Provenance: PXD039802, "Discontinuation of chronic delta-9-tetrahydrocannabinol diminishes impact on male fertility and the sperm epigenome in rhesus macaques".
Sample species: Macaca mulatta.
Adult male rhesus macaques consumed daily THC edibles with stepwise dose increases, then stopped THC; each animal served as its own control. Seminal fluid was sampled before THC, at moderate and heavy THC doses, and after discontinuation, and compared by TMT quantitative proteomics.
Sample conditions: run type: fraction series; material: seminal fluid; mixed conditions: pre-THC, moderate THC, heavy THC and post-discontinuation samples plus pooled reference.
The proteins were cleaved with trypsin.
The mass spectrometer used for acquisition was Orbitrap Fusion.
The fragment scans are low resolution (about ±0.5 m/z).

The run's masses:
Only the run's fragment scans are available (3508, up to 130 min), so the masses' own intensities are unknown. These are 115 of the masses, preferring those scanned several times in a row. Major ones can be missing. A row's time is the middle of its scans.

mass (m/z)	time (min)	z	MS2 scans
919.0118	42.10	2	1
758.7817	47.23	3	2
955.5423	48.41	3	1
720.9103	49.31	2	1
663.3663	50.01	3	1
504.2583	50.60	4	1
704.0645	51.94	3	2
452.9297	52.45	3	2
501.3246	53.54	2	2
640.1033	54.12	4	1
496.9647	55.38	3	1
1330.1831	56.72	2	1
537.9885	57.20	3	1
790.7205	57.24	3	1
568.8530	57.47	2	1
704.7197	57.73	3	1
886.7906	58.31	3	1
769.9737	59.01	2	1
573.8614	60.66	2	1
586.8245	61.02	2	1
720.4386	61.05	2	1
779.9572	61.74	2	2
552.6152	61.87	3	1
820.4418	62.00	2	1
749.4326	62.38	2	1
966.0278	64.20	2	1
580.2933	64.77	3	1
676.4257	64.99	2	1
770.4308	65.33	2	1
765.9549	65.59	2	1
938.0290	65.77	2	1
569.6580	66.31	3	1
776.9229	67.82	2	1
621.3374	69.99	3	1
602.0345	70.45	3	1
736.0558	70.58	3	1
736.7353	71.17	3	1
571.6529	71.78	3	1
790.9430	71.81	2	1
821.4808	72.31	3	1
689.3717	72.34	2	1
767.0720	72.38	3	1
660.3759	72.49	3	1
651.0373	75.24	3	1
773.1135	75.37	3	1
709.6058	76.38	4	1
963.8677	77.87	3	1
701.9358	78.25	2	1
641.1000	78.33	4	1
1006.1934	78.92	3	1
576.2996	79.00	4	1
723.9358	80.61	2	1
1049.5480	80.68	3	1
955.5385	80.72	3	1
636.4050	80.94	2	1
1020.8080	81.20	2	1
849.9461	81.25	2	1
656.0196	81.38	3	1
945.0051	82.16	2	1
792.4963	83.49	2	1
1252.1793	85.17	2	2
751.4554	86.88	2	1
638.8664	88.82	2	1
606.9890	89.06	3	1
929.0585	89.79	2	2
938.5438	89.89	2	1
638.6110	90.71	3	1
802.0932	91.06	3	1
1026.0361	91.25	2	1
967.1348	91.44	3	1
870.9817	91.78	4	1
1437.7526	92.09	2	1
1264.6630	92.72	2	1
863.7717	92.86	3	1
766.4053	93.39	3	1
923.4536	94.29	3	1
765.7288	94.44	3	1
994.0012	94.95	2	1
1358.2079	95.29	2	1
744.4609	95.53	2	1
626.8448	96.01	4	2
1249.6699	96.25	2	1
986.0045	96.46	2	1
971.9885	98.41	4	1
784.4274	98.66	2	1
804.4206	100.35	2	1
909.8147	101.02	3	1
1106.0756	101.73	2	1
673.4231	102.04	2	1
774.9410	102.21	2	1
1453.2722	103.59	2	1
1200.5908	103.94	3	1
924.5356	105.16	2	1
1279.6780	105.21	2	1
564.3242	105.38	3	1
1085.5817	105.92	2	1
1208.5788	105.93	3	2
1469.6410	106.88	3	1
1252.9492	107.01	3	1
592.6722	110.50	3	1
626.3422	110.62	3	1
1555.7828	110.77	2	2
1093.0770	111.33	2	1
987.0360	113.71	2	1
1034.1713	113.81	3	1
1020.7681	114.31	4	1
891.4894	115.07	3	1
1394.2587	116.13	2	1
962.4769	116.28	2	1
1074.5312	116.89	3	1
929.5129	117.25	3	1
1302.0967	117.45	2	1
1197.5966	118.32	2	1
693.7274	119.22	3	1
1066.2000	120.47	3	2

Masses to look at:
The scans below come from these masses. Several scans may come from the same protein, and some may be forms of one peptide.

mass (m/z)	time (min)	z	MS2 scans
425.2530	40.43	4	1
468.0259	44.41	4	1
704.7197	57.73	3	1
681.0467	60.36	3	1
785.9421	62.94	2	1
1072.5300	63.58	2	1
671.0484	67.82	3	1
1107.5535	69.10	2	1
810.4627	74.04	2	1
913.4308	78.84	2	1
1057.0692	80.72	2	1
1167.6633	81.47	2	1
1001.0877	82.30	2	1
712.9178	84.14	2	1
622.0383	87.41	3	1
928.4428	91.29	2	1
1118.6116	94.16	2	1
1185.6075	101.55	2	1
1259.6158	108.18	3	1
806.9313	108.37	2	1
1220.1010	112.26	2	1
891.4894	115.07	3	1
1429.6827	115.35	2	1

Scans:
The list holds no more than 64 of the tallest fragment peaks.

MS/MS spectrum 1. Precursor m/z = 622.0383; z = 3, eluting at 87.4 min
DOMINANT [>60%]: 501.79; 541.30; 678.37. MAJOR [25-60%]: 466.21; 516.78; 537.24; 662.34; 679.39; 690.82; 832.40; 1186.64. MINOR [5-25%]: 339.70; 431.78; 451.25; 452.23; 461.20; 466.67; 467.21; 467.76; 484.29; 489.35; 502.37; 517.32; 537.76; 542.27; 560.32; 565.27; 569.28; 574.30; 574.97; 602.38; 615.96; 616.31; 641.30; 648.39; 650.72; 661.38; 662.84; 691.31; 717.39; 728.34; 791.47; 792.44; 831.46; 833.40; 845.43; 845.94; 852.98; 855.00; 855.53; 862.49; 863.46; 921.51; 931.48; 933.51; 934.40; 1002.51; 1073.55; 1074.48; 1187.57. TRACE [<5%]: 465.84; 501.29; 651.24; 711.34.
Peptide call: (+304.21)-LALDDVAALHGPLVR
ID confidence: confident, 99%
Annotated peaks: 678.37 (y6); 541.30 (y5); 501.79 (b7++); 832.40 (b5); 466.21 (y4-H2O or b6++); 662.34 (b10++); 679.39 (y6 13C); 1186.64 (b9); 690.82 (b11++); 537.24 (b8++); 516.78 (y10++); 542.27 (y5 13C); 484.29 (y4); 791.47 (y7); 833.40 (b5 13C); 1073.55 (b8); 862.49 (y8); 933.51 (y9); 565.27 (y11-H2O++); 339.70 (y6++); 574.30 (y11++ or a3); 717.39 (b4); 1187.57 (b9 13C); 845.94 (b14++); 792.44 (y7 13C); 1002.51 (b7); 931.48 (b6); 602.38 (b3); 489.35 (b2); 1074.48 (b8 13C); 661.38 (y6-NH3); 863.46 (y8 13C); 431.78 (y8++); 934.40 (y9 13C); 615.96 (p-H2O+++)

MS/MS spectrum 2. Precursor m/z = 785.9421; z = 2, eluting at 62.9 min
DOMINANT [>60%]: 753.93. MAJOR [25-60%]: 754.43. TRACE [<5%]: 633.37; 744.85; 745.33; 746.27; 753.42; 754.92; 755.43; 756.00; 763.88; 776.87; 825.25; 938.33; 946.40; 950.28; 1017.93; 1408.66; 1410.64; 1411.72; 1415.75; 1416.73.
Peptide call: (+304.21)-SQLLTVTM(+15.99)TTR
ID confidence: probable, 90%
Annotated peaks: nothing assigned

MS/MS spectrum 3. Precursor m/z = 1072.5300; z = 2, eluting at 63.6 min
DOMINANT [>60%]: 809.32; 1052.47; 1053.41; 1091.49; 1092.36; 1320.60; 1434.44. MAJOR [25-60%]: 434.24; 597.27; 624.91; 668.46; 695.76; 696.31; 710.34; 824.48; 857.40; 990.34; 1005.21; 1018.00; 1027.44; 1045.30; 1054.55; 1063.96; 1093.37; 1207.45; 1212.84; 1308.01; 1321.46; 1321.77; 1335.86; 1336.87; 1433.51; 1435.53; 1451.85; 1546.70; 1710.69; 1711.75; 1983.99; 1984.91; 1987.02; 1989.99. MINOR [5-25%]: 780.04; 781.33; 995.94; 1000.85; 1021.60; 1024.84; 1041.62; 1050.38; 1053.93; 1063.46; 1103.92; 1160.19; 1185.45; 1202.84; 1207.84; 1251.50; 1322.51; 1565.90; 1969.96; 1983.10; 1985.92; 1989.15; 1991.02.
Peptide call: no confident match

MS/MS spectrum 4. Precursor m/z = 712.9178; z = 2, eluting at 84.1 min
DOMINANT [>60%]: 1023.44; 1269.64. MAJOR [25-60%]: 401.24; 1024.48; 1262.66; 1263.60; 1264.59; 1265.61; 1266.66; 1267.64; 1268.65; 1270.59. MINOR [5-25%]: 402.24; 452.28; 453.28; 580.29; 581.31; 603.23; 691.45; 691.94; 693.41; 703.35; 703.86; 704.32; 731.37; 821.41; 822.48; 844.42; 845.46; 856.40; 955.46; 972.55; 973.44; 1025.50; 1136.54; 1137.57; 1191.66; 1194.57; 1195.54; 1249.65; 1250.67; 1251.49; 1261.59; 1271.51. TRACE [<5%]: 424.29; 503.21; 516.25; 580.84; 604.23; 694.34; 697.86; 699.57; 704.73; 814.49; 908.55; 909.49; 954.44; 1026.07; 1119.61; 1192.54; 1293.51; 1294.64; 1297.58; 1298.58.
Peptide call: unidentified

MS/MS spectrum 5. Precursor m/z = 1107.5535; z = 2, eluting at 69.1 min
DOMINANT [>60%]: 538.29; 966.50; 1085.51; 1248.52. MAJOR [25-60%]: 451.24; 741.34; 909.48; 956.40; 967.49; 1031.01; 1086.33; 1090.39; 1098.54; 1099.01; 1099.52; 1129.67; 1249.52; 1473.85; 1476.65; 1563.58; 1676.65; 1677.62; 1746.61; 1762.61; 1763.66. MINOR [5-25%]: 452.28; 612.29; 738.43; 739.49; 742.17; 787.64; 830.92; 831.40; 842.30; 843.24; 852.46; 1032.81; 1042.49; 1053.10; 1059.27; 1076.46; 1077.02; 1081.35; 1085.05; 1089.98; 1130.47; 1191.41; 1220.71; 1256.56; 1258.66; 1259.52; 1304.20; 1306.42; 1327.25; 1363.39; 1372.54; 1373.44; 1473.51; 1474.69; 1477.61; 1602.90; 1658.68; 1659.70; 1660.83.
Peptide call: (+304.21)-FC(+57.02)ETNEYGGNSLSK(+304.21)
ID confidence: confident, 99%
Annotated peaks: 1085.51 (b6); 966.50 (y7); 1248.52 (b7); 538.29 (y2); 1763.66 (b13); 1129.67 (y8); 967.49 (y7 13C); 451.24 (y1); 909.48 (y6); 1086.33 (b6 13C); 1249.52 (b7 13C); 1476.65 (b10); 1677.62 (b12 13C); 741.34 (b3); 956.40 (b5); 1676.65 (b12); 1098.54 (p-H2O++); 1563.58 (b11); 852.46 (y5); 1130.47 (y8 13C); 1658.68 (b12-H2O); 612.29 (b2); 1477.61 (b10 13C); 452.28 (b1); 738.43 (y4); 1372.54 (y10); 842.30 (b4); 1373.44 (y10 13C); 1258.66 (y9)

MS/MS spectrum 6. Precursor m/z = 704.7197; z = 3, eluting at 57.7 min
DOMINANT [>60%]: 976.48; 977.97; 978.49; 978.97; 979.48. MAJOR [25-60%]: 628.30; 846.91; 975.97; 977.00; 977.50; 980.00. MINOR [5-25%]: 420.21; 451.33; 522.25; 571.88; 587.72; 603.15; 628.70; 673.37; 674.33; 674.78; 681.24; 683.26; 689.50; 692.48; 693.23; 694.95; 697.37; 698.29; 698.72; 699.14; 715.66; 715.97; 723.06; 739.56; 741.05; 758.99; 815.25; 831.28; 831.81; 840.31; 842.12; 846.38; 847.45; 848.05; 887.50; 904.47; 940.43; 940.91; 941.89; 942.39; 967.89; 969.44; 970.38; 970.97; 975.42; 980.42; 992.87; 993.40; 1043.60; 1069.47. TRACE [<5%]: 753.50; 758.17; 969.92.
Peptide call: (+304.21)-DGGFC(+57.02)EVC(+57.02)K(+304.21)K(+304.21)
ID confidence: probable, 90%
Annotated peaks: 846.91 (y9++); 451.33 (y1); 420.21 (b1); 970.38 (b6); 681.24 (b4); 522.25 (y3++); 571.88 (y4++); 831.28 (b9++); 1043.60 (y3); 698.72 (p-H2O+++); 1069.47 (b7)

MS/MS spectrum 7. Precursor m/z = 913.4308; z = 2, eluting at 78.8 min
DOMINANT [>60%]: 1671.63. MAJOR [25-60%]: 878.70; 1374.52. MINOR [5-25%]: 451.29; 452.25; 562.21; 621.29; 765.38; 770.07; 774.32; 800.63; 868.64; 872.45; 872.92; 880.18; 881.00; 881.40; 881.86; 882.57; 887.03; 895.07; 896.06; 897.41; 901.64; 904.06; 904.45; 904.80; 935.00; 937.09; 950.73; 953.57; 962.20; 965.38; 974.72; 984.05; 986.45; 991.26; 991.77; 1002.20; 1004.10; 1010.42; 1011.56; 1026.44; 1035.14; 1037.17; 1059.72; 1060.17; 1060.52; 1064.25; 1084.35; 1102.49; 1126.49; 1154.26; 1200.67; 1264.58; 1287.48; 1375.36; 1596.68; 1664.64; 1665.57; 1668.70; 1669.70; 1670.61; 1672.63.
Peptide call: (+304.21)-FSSYSQMENWSR
ID confidence: probable, 90%
Annotated peaks: 1374.52 (y11); 1200.67 (y9); 1264.58 (b8); 562.21 (y4); 1287.48 (y10); 1375.36 (y11 13C); 904.45 (p-H2O++); 452.25 (b1); 986.45 (b6-H2O)

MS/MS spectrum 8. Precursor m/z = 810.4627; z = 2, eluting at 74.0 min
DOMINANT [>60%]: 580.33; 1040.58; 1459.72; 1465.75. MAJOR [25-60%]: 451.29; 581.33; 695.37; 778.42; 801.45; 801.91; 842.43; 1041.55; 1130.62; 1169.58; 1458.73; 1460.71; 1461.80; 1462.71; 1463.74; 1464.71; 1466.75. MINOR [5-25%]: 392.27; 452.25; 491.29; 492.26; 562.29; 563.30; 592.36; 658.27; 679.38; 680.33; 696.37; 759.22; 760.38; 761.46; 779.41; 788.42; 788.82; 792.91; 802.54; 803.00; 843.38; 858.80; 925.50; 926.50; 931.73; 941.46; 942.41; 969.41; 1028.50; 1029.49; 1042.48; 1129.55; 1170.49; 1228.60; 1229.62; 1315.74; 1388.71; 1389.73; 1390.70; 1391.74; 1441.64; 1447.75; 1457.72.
Peptide call: (+304.21)-SVTSVFDEK(+304.21)
ID confidence: confident, 99%
Annotated peaks: 580.33 (y2); 1040.58 (b7); 1041.55 (b7 13C); 842.43 (y4); 778.42 (b5); 695.37 (y3); 451.29 (y1); 581.33 (y2 13C); 801.45 (p-H2O++); 1169.58 (b8); 1228.60 (y8); 925.50 (b6); 592.36 (b3); 843.38 (y4 13C); 1028.50 (y6); 760.38 (b5-H2O); 1129.55 (y7); 1170.49 (b8 13C); 779.41 (b5 13C); 491.29 (b2); 679.38 (b4); 1029.49 (y6 13C); 941.46 (y5); 1229.62 (y8 13C); 562.29 (y2-H2O); 392.27 (b1); 696.37 (y3 13C); 761.46 (b5-H2O 13C); 942.41 (y5 13C); 926.50 (b6 13C); 680.33 (b4 13C); 452.25 (y1 13C); 492.26 (b2 13C)

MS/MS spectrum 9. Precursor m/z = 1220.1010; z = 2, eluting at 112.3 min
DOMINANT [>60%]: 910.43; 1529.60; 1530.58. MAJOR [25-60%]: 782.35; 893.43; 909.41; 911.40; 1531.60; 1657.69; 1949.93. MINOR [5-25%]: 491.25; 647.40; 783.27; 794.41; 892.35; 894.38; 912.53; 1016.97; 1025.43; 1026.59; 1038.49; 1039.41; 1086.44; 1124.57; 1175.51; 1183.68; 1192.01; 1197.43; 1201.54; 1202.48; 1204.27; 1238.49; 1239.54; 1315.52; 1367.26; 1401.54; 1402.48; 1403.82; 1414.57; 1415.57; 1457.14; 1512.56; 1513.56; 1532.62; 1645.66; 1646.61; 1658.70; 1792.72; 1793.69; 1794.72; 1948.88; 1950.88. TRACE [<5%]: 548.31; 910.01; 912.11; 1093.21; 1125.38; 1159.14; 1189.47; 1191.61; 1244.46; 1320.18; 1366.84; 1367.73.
Peptide call: (+304.21)-WGVFDEYNVDQPFYISR
ID confidence: confident, 99%
Annotated peaks: 1530.58 (y12); 910.43 (y7); 1529.60 (b10); 911.40 (y7 13C); 1531.60 (y12 13C); 909.41 (b5); 1657.69 (b11); 782.35 (y6); 893.43 (y7-NH3); 1658.70 (b11 13C); 647.40 (b3); 1948.88 (y16); 491.25 (b1); 1645.66 (y13); 1792.72 (y14); 892.35 (y7-H2O or b5-NH3); 1038.49 (b6); 1646.61 (y13 13C); 894.38 (y7-NH3 13C); 1401.54 (y11); 1025.43 (y8); 794.41 (b4); 783.27 (y6 13C); 1513.56 (y12-NH3); 1039.41 (b6 13C); 1315.52 (b8); 1238.49 (y10); 1414.57 (b9); 1201.54 (b7); 1026.59 (y8 13C); 1415.57 (b9 13C); 1202.48 (b7 13C); 1124.57 (y9); 548.31 (b2)

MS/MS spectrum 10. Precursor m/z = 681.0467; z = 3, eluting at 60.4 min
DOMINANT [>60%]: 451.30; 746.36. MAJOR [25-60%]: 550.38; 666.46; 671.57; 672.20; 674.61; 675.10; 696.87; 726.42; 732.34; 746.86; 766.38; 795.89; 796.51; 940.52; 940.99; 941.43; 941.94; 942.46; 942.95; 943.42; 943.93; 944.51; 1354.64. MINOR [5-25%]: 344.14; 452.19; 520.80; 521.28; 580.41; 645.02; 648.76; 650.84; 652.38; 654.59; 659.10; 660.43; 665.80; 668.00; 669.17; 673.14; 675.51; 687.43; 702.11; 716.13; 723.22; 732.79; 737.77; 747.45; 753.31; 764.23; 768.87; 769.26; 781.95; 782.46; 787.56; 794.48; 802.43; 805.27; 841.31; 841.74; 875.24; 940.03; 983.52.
Peptide call: (+304.21)-SIFTTEQQDHVK(+304.21)
ID confidence: confident, 99%
Annotated peaks: 451.30 (y1); 746.36 (b10++); 550.38 (y2); 795.89 (b11++); 675.10 (p-H2O+++); 1354.64 (b9); 983.52 (b6); 687.43 (y3); 645.02 (y8++); 769.26 (y10++); 452.19 (y1 13C); 652.38 (b3); 802.43 (y4); 753.31 (b4)

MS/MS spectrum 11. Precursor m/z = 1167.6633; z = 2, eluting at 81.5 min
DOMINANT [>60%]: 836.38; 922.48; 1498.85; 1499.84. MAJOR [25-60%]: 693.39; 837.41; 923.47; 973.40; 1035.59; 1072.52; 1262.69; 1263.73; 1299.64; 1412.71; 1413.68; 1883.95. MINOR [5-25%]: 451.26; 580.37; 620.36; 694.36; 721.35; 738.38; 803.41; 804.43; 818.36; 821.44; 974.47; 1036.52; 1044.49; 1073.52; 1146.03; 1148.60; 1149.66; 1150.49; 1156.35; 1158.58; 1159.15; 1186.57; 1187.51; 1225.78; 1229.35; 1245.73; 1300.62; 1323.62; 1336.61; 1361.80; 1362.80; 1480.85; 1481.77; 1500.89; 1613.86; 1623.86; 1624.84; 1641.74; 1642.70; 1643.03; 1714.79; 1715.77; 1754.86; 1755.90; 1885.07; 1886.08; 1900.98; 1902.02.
Peptide call: (+304.21)-ESVTDHVNLITQLEK(+304.21)
ID confidence: confident, 99%
Annotated peaks: 836.38 (b5); 922.48 (y5); 1499.84 (y10 13C); 1498.85 (y10); 1412.71 (b10); 1413.68 (b10 13C); 1262.69 (y8); 1263.73 (y8 13C); 1072.52 (b7); 973.40 (b6); 923.47 (y5 13C); 837.41 (b5 13C); 1035.59 (y6); 1883.95 (b14); 693.39 (y3); 1299.64 (b9); 1754.86 (b13); 1885.07 (b14 13C); 451.26 (y1); 1300.62 (b9 13C); 1073.52 (b7 13C); 1036.52 (y6 13C); 1641.74 (b12); 1902.02 (y14 13C); 1900.98 (y14); 1186.57 (b8); 1361.80 (y9); 580.37 (y2); 821.44 (y4); 1362.80 (y9 13C); 620.36 (b3); 1755.90 (b13 13C); 1642.70 (b12 13C); 1714.79 (y12); 1715.77 (y12 13C); 1187.51 (b8 13C); 1245.73 (y8-NH3); 1044.49 (a7); 1624.84 (b12-NH3); 818.36 (b5-H2O); 721.35 (b4); 1148.60 (y7); 1480.85 (y10-H2O); 974.47 (b6 13C); 1623.86 (b12-H2O); 803.41 (y4-H2O); 694.36 (y3 13C); 1613.86 (y11)

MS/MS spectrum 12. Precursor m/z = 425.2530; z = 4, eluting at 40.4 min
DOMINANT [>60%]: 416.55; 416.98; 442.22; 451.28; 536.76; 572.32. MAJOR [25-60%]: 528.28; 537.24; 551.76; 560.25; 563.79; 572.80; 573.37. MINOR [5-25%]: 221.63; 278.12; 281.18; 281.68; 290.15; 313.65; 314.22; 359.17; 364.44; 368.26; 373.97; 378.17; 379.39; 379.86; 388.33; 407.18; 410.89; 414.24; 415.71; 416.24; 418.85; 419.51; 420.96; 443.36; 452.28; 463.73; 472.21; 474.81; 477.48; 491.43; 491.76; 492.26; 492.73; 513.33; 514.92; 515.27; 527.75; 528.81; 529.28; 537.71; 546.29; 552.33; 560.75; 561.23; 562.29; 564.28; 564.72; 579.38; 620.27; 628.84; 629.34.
Peptide call: (+304.21)-HLAELNHQK(+304.21)
ID confidence: confident, 99%
Annotated peaks: 572.32 (y7++); 442.22 (b1); 451.28 (y1); 416.55 (b8+++); 536.76 (y6++); 560.25 (b7++); 443.36 (b1 13C); 579.38 (y2); 628.84 (y8++); 452.28 (y1 13C); 491.76 (b6++); 415.71 (y4++); 472.21 (y5++); 378.17 (b4++); 290.15 (y2++)

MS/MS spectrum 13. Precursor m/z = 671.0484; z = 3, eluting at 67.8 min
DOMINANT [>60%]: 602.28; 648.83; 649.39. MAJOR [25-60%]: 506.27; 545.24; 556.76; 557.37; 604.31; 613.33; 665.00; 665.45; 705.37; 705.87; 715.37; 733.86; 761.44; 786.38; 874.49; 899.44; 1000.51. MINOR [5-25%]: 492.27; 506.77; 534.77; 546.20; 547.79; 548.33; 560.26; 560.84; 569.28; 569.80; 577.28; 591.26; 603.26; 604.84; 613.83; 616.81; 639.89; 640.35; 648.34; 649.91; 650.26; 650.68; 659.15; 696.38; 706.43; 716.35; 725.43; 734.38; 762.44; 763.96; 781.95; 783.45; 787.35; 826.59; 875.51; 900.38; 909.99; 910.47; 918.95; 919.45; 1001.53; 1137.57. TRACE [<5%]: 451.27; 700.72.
Peptide call: (+304.21)-QSGAIIHTIALGPSADR
ID confidence: confident, 99%
Annotated peaks: 648.83 (b10++); 602.28 (y6); 665.00 (p-H2O+++); 786.38 (y8); 556.76 (b8++); 874.49 (b6); 604.31 (b9-H2O++); 705.37 (b11++); 733.86 (b12++); 715.37 (y7); 899.44 (y9); 1000.51 (y10); 545.24 (y5); 761.44 (b5); 506.27 (b7++); 613.33 (b9++); 547.79 (b8-H2O++); 603.26 (y6 13C); 560.26 (b3-NH3 or y11-H2O++); 648.34 (b4); 569.28 (y11++); 787.35 (y8 13C); 875.51 (b6 13C); 900.38 (y9 13C); 1001.53 (y10 13C); 1137.57 (y11); 716.35 (y7 13C); 918.95 (b16++); 762.44 (b5 13C); 546.20 (y5 13C); 639.89 (b10-H2O++); 909.99 (b16-H2O++); 696.38 (b11-H2O++); 616.81 (y12-H2O++); 577.28 (b3)

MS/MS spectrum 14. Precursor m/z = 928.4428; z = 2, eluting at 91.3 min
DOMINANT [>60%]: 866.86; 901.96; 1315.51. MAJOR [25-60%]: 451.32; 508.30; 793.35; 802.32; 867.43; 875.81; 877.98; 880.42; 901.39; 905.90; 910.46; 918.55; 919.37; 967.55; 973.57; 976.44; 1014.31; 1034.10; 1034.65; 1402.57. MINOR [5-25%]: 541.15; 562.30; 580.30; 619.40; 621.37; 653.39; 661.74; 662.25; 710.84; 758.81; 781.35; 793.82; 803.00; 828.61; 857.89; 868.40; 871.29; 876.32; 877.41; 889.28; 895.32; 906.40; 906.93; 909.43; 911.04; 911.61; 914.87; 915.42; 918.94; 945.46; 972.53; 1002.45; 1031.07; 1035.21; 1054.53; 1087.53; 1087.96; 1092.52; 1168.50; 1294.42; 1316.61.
Peptide call: (+304.21)-GSLGGGFSSGGFSGGSFS
ID confidence: probable, 90%
Annotated peaks: 1315.51 (b12); 880.42 (b7); 802.32 (y9); 976.44 (y11); 967.55 (b8); 1402.57 (b13); 1054.53 (b9); 889.28 (y10); 541.15 (y6); 562.30 (b3); 871.29 (y10-H2O); 1168.50 (b11); 619.40 (b4); 1294.42 (y15); 1316.61 (b12 13C)

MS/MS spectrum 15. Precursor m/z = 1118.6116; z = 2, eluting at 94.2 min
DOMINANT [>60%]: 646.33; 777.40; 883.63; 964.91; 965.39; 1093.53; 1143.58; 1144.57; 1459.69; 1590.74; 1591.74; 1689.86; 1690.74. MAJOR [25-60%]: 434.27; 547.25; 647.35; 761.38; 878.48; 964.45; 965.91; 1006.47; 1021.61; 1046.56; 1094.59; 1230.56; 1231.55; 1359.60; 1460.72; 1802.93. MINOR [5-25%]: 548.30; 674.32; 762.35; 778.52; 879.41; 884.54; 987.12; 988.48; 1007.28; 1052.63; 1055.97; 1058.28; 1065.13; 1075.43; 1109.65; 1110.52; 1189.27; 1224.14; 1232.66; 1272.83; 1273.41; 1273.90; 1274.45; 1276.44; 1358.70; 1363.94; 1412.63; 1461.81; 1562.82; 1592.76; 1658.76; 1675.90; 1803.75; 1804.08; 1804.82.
Peptide call: unidentified

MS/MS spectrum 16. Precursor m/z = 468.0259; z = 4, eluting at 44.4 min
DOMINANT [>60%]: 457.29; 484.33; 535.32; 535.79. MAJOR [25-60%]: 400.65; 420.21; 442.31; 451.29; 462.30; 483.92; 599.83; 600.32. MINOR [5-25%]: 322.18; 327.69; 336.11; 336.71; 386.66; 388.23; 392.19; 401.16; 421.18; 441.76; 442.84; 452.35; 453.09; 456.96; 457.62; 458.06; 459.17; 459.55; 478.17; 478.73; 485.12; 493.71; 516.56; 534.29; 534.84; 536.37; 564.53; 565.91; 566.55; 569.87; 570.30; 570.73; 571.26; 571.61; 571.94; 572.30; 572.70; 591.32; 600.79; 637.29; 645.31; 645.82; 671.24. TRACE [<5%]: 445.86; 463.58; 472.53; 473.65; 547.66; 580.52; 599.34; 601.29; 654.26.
Peptide call: (+304.21)-DNHEWK(+304.21)K(+304.21)
ID confidence: confident, 99%
Annotated peaks: 484.33 (y6+++); 599.83 (y4++); 420.21 (b1); 400.65 (b4++); 442.31 (y2++); 451.29 (y1); 534.29 (b2); 336.11 (b3++); 421.18 (b1 13C); 671.24 (b3); 452.35 (y1 13C)

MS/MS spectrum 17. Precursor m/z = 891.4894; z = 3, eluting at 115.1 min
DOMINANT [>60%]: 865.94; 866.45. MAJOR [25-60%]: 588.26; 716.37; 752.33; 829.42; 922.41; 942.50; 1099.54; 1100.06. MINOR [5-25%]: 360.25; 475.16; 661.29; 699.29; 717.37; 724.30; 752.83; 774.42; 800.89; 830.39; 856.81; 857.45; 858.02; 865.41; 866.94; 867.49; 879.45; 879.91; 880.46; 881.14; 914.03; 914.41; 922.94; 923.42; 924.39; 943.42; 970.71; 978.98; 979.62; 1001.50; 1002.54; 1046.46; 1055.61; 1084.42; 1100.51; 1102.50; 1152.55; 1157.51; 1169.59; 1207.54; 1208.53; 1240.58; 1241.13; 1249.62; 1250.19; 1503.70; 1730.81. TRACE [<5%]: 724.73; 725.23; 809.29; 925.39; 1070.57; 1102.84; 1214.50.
Peptide call: (+304.21)-N(+0.98)QILNLTTDNANILLQIDNAR
ID confidence: likely, 75%
Other contenders: (+304.21)-NQ(+0.98)ILNLTTDNANILLQIDNAR (unlikely, 20%)
The peaks do not settle the modification site.
Annotated peaks (top candidate): 865.94 (b13++); 716.37 (y6); 829.42 (y7); 922.41 (b14++); 752.33 (b11++); 942.50 (y8); 1100.06 (b17++); 588.26 (y5); 978.98 (b15++); 1249.62 (b20++); 475.16 (y4); 1001.50 (b6); 717.37 (y6 13C); 1169.59 (y10); 857.45 (b13-H2O++ or b13-NH3++); 830.39 (y7 13C); 800.89 (b12-H2O++ or b12-NH3++); 774.42 (b4); 1102.50 (b7); 943.42 (y8 13C); 661.29 (b3); 1002.54 (b6 13C); 1055.61 (y9); 1730.81 (b13); 699.29 (y6-NH3); 360.25 (y3); 1152.55 (y10-NH3); 1503.70 (b11); 809.29 (b12++)

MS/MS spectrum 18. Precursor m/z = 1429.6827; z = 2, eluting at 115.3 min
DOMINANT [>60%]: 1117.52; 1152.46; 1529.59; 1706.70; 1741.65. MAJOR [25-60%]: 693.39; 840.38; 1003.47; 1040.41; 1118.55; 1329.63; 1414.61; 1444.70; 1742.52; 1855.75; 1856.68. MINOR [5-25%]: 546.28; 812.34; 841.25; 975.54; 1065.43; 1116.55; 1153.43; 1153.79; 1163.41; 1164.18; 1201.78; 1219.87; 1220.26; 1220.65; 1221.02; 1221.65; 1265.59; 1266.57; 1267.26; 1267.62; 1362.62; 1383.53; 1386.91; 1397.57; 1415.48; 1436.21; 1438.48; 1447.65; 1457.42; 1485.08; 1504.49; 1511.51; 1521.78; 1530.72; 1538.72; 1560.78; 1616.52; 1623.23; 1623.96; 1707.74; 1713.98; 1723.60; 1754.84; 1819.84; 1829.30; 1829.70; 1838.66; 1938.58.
Peptide call: (+304.21)-QIFFYNPDDFDSFQTAISENR
ID confidence: confident, 99%
Annotated peaks: 1152.46 (y10); 1741.65 (y15); 1117.52 (b6); 1529.59 (y13); 1706.70 (b11); 1414.61 (y12); 1742.52 (y15 13C); 1855.75 (y16); 1003.47 (b5); 1444.70 (b9); 1329.63 (b8); 1118.55 (b6 13C); 1856.68 (y16 13C); 840.38 (b4); 693.39 (b3); 1530.72 (y13 13C); 1707.74 (b11 13C); 546.28 (b2); 1065.43 (y9); 1153.43 (y10 13C); 812.34 (a4); 1397.57 (y12-NH3); 1267.62 (y11); 1838.66 (y16-NH3); 841.25 (b4 13C); 1415.48 (y12 13C); 975.54 (a5)

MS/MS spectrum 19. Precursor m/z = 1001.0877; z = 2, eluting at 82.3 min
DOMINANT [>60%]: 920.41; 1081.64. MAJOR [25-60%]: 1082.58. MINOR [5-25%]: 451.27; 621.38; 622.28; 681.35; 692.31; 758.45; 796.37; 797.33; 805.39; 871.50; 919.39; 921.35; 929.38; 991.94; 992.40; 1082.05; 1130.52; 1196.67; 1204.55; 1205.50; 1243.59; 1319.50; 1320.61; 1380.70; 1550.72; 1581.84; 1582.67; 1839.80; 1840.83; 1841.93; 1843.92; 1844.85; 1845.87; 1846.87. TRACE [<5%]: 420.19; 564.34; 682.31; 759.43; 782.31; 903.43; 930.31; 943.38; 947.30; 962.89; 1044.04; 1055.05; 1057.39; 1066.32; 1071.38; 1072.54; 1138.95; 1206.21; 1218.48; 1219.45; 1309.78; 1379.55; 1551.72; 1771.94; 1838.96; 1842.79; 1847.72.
Peptide call: (+304.21)-DNSALDPIIHGLK(+304.21)
ID confidence: confident, 99%
Annotated peaks: 920.41 (b6); 1081.64 (y7); 921.35 (b6 13C); 758.45 (y4); 621.38 (y3); 1243.59 (b9); 1380.70 (b10 or y10); 1550.72 (b12); 1581.84 (y12); 1130.52 (b8); 451.27 (y1); 1196.67 (y8); 871.50 (y5); 805.39 (b5); 1582.67 (y12 13C); 622.28 (y3 13C); 991.94 (p-H2O++); 692.31 (b4); 1551.72 (b12 13C); 1309.78 (y9); 420.19 (b1); 759.43 (y4 13C); 903.43 (b6-NH3); 564.34 (y2)

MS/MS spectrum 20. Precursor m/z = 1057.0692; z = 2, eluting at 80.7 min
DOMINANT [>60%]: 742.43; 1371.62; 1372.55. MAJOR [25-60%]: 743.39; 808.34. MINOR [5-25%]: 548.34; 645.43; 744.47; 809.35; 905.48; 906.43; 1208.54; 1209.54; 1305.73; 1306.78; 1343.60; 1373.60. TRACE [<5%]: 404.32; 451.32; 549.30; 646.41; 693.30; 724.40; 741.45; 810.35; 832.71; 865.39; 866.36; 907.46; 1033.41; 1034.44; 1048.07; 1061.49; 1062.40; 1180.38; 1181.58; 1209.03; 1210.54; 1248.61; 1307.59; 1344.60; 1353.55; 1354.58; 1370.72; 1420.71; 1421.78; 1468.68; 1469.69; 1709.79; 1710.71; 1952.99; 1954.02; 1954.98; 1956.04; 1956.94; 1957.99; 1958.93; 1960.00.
Peptide call: (+304.21)-VC(+57.02)EDGPVFYPPPK(+304.21)
ID confidence: confident, 99%
Annotated peaks: 742.43 (y4); 1371.62 (b9); 1372.55 (b9 13C); 743.39 (y4 13C); 808.34 (b4); 645.43 (y3); 1208.54 (b8); 1305.73 (y9); 905.48 (y5); 548.34 (y2); 809.35 (b4 13C); 1306.78 (y9 13C); 906.43 (y5 13C); 1343.60 (a9); 1468.68 (b10); 646.41 (y3 13C); 865.39 (b5); 1469.69 (b10 13C); 1061.49 (b7); 549.30 (y2 13C); 451.32 (y1); 1033.41 (a7); 693.30 (b3); 1353.55 (b9-H2O); 1062.40 (b7 13C); 866.36 (b5 13C); 1354.58 (b9-H2O 13C); 724.40 (y4-H2O)

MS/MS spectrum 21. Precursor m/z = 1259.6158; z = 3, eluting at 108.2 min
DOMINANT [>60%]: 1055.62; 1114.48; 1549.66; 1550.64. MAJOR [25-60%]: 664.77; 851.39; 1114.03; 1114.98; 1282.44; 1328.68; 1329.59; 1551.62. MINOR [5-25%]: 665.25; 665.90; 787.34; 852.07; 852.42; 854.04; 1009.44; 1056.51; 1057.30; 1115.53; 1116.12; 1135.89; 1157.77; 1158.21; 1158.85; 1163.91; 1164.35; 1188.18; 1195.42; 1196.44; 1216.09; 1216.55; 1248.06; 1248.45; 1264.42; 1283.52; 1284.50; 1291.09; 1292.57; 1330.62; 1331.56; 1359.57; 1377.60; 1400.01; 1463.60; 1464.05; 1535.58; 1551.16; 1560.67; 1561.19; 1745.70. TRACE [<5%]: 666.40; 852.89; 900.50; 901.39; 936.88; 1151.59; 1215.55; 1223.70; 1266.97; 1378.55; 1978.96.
Peptide call: (+304.21)-C(+57.02)TEEGQWSPGIPVC(+57.02)APITC(+57.02)PPPSVPM(+15.99)FATLR via the M+1 peak
ID confidence: probable, 90%
Annotated peaks: 1549.66 (b11); 1114.48 (y20++); 1550.64 (b11 13C); 851.39 (y7); 1282.44 (b8); 1328.68 (y12); 664.77 (y12++); 1283.52 (b8 13C); 1195.42 (b7); 1745.70 (b13); 852.07 (y15++); 1291.09 (y24++); 1196.44 (b7 13C); 1248.06 (y23++); 1009.44 (b6); 900.50 (y16++); 1215.55 (b19-H2O++)

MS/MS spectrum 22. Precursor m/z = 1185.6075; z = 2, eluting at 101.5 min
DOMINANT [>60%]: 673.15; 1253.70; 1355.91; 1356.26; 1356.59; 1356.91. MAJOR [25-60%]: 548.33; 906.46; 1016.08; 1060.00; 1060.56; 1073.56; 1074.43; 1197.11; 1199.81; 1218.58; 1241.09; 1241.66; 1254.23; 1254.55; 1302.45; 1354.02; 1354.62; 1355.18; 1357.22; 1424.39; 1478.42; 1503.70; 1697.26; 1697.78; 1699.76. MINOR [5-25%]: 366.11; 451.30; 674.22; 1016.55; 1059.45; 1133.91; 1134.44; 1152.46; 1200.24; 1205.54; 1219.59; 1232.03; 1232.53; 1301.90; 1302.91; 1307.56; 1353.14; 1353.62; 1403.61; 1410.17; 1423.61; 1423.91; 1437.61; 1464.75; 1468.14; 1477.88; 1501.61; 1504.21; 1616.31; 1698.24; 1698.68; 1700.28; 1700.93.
Peptide call: no reliable match

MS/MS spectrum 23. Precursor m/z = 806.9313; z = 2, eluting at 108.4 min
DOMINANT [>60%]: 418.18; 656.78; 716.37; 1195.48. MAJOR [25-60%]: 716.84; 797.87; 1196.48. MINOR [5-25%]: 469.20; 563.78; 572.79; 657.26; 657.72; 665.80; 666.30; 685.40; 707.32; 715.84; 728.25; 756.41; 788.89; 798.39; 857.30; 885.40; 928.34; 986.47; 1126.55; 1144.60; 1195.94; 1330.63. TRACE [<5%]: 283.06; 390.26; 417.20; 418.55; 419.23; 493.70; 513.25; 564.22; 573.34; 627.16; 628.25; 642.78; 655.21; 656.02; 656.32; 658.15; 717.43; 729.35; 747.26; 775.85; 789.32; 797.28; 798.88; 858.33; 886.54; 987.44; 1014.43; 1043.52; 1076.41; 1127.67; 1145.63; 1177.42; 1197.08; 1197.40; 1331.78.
Peptide call: (+304.21)-IPGIAETGTWTY
ID confidence: confident, 99%
Annotated peaks: 1195.48 (y11); 418.18 (b1); 797.87 (p-H2O++); 657.26 (a4); 885.40 (b6); 728.25 (y6); 1144.60 (b9); 685.40 (b4); 756.41 (b5); 1330.63 (b10); 928.34 (y8); 469.20 (y3); 986.47 (b7); 857.30 (y7); 1126.55 (b9-H2O); 390.26 (a1); 1145.63 (b9 13C); 283.06 (y2); 1043.52 (b8); 627.16 (y5); 1127.67 (b9-H2O 13C); 1331.78 (b10 13C); 858.33 (y7 13C); 886.54 (b6 13C); 987.44 (b7 13C); 729.35 (y6 13C); 628.25 (y5 13C)

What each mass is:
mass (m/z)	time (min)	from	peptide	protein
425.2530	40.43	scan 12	(+304.21)-HLAELNHQK(+304.21)	Prosaposin (G7N278)
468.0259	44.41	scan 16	(+304.21)-DNHEWK(+304.21)K(+304.21)	RNASET2
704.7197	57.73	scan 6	(+304.21)-DGGFC(+57.02)EVC(+57.02)K(+304.21)K(+304.21)	Prosaposin (G7N278)
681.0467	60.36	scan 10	(+304.21)-SIFTTEQQDHVK(+304.21)	PTPRG
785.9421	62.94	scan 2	(+304.21)-SQLLTVTM(+15.99)TTR	VWFA domain-containing protein (F6Q2F7)
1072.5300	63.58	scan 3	unlabelled	-
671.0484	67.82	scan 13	(+304.21)-QSGAIIHTIALGPSADR	VWFA domain-containing protein (F6Q2F7)
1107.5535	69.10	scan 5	(+304.21)-FC(+57.02)ETNEYGGNSLSK(+304.21)	ELSPBP1
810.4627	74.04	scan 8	(+304.21)-SVTSVFDEK(+304.21)	ELSPBP1
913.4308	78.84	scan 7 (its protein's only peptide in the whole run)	(+304.21)-FSSYSQMENWSR	PKP1 (rests on one peptide)
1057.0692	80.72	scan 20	(+304.21)-VC(+57.02)EDGPVFYPPPK(+304.21)	RNASET2
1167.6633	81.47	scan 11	(+304.21)-ESVTDHVNLITQLEK(+304.21)	APCS
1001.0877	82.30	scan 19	(+304.21)-DNSALDPIIHGLK(+304.21)	PTPRG
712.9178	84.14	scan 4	unlabelled	-
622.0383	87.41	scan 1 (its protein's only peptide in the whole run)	(+304.21)-LALDDVAALHGPLVR	IL4I1 (rests on one peptide)
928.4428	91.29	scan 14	(+304.21)-GSLGGGFSSGGFSGGSFS	KRT10 of Homo sapiens (or a close relative), a contaminant
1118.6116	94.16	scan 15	unlabelled	-
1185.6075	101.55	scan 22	unlabelled	-
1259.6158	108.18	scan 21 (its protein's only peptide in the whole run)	(+304.21)-C(+57.02)TEEGQWSPGIPVC(+57.02)APITC(+57.02)PPPSVPM(+15.99)FATLR via the M+1 peak	APOH (rests on one peptide)
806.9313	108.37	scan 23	(+304.21)-IPGIAETGTWTY	VWFA domain-containing protein (F6Q2F7)
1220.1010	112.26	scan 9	(+304.21)-WGVFDEYNVDQPFYISR	VWFA domain-containing protein (F6Q2F7)
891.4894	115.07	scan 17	(+304.21)-N(+0.98)QILNLTTDNANILLQIDNAR (site uncertain)	KRT10 of Homo sapiens (or a close relative), a contaminant
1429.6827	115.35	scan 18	(+304.21)-QIFFYNPDDFDSFQTAISENR	PTPRG

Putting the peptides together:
- Scans 2, 9, 13 and 23: 4 peptides of VWFA domain-containing protein (LOC715292, F6Q2F7). These scans cover residues 203-219, 472-488, 601-612 and 621-631 of its 944 residues.
- Scans 5 and 8: 2 peptides of Epididymal sperm-binding protein 1 (ELSPBP1, D1YSI4). These scans cover residues 101-109 and 114-127 of its 223 residues.
- Scans 6 and 12: 2 peptides of Prosaposin (EGK_19750, G7N278). These scans cover residues 144-152 and 405-414 of its 562 residues.
- Scans 10, 18 and 19: 3 peptides of Receptor-type tyrosine-protein phosphatase gamma (PTPRG, F7EHH7). These scans cover residues 175-195, 210-222 and 286-297 of its 1445 residues.
- Scans 14 and 17: 2 peptides of Keratin, type I cytoskeletal 10 (KRT10, P13645, Homo sapiens), a common contaminant. These scans cover residues 41-58 and 208-228 of its 584 residues.
- Scans 16 and 20: 2 peptides of Ribonuclease T2 (RNASET2, F7ASF6). These scans cover residues 30-36 and 240-252 of its 256 residues.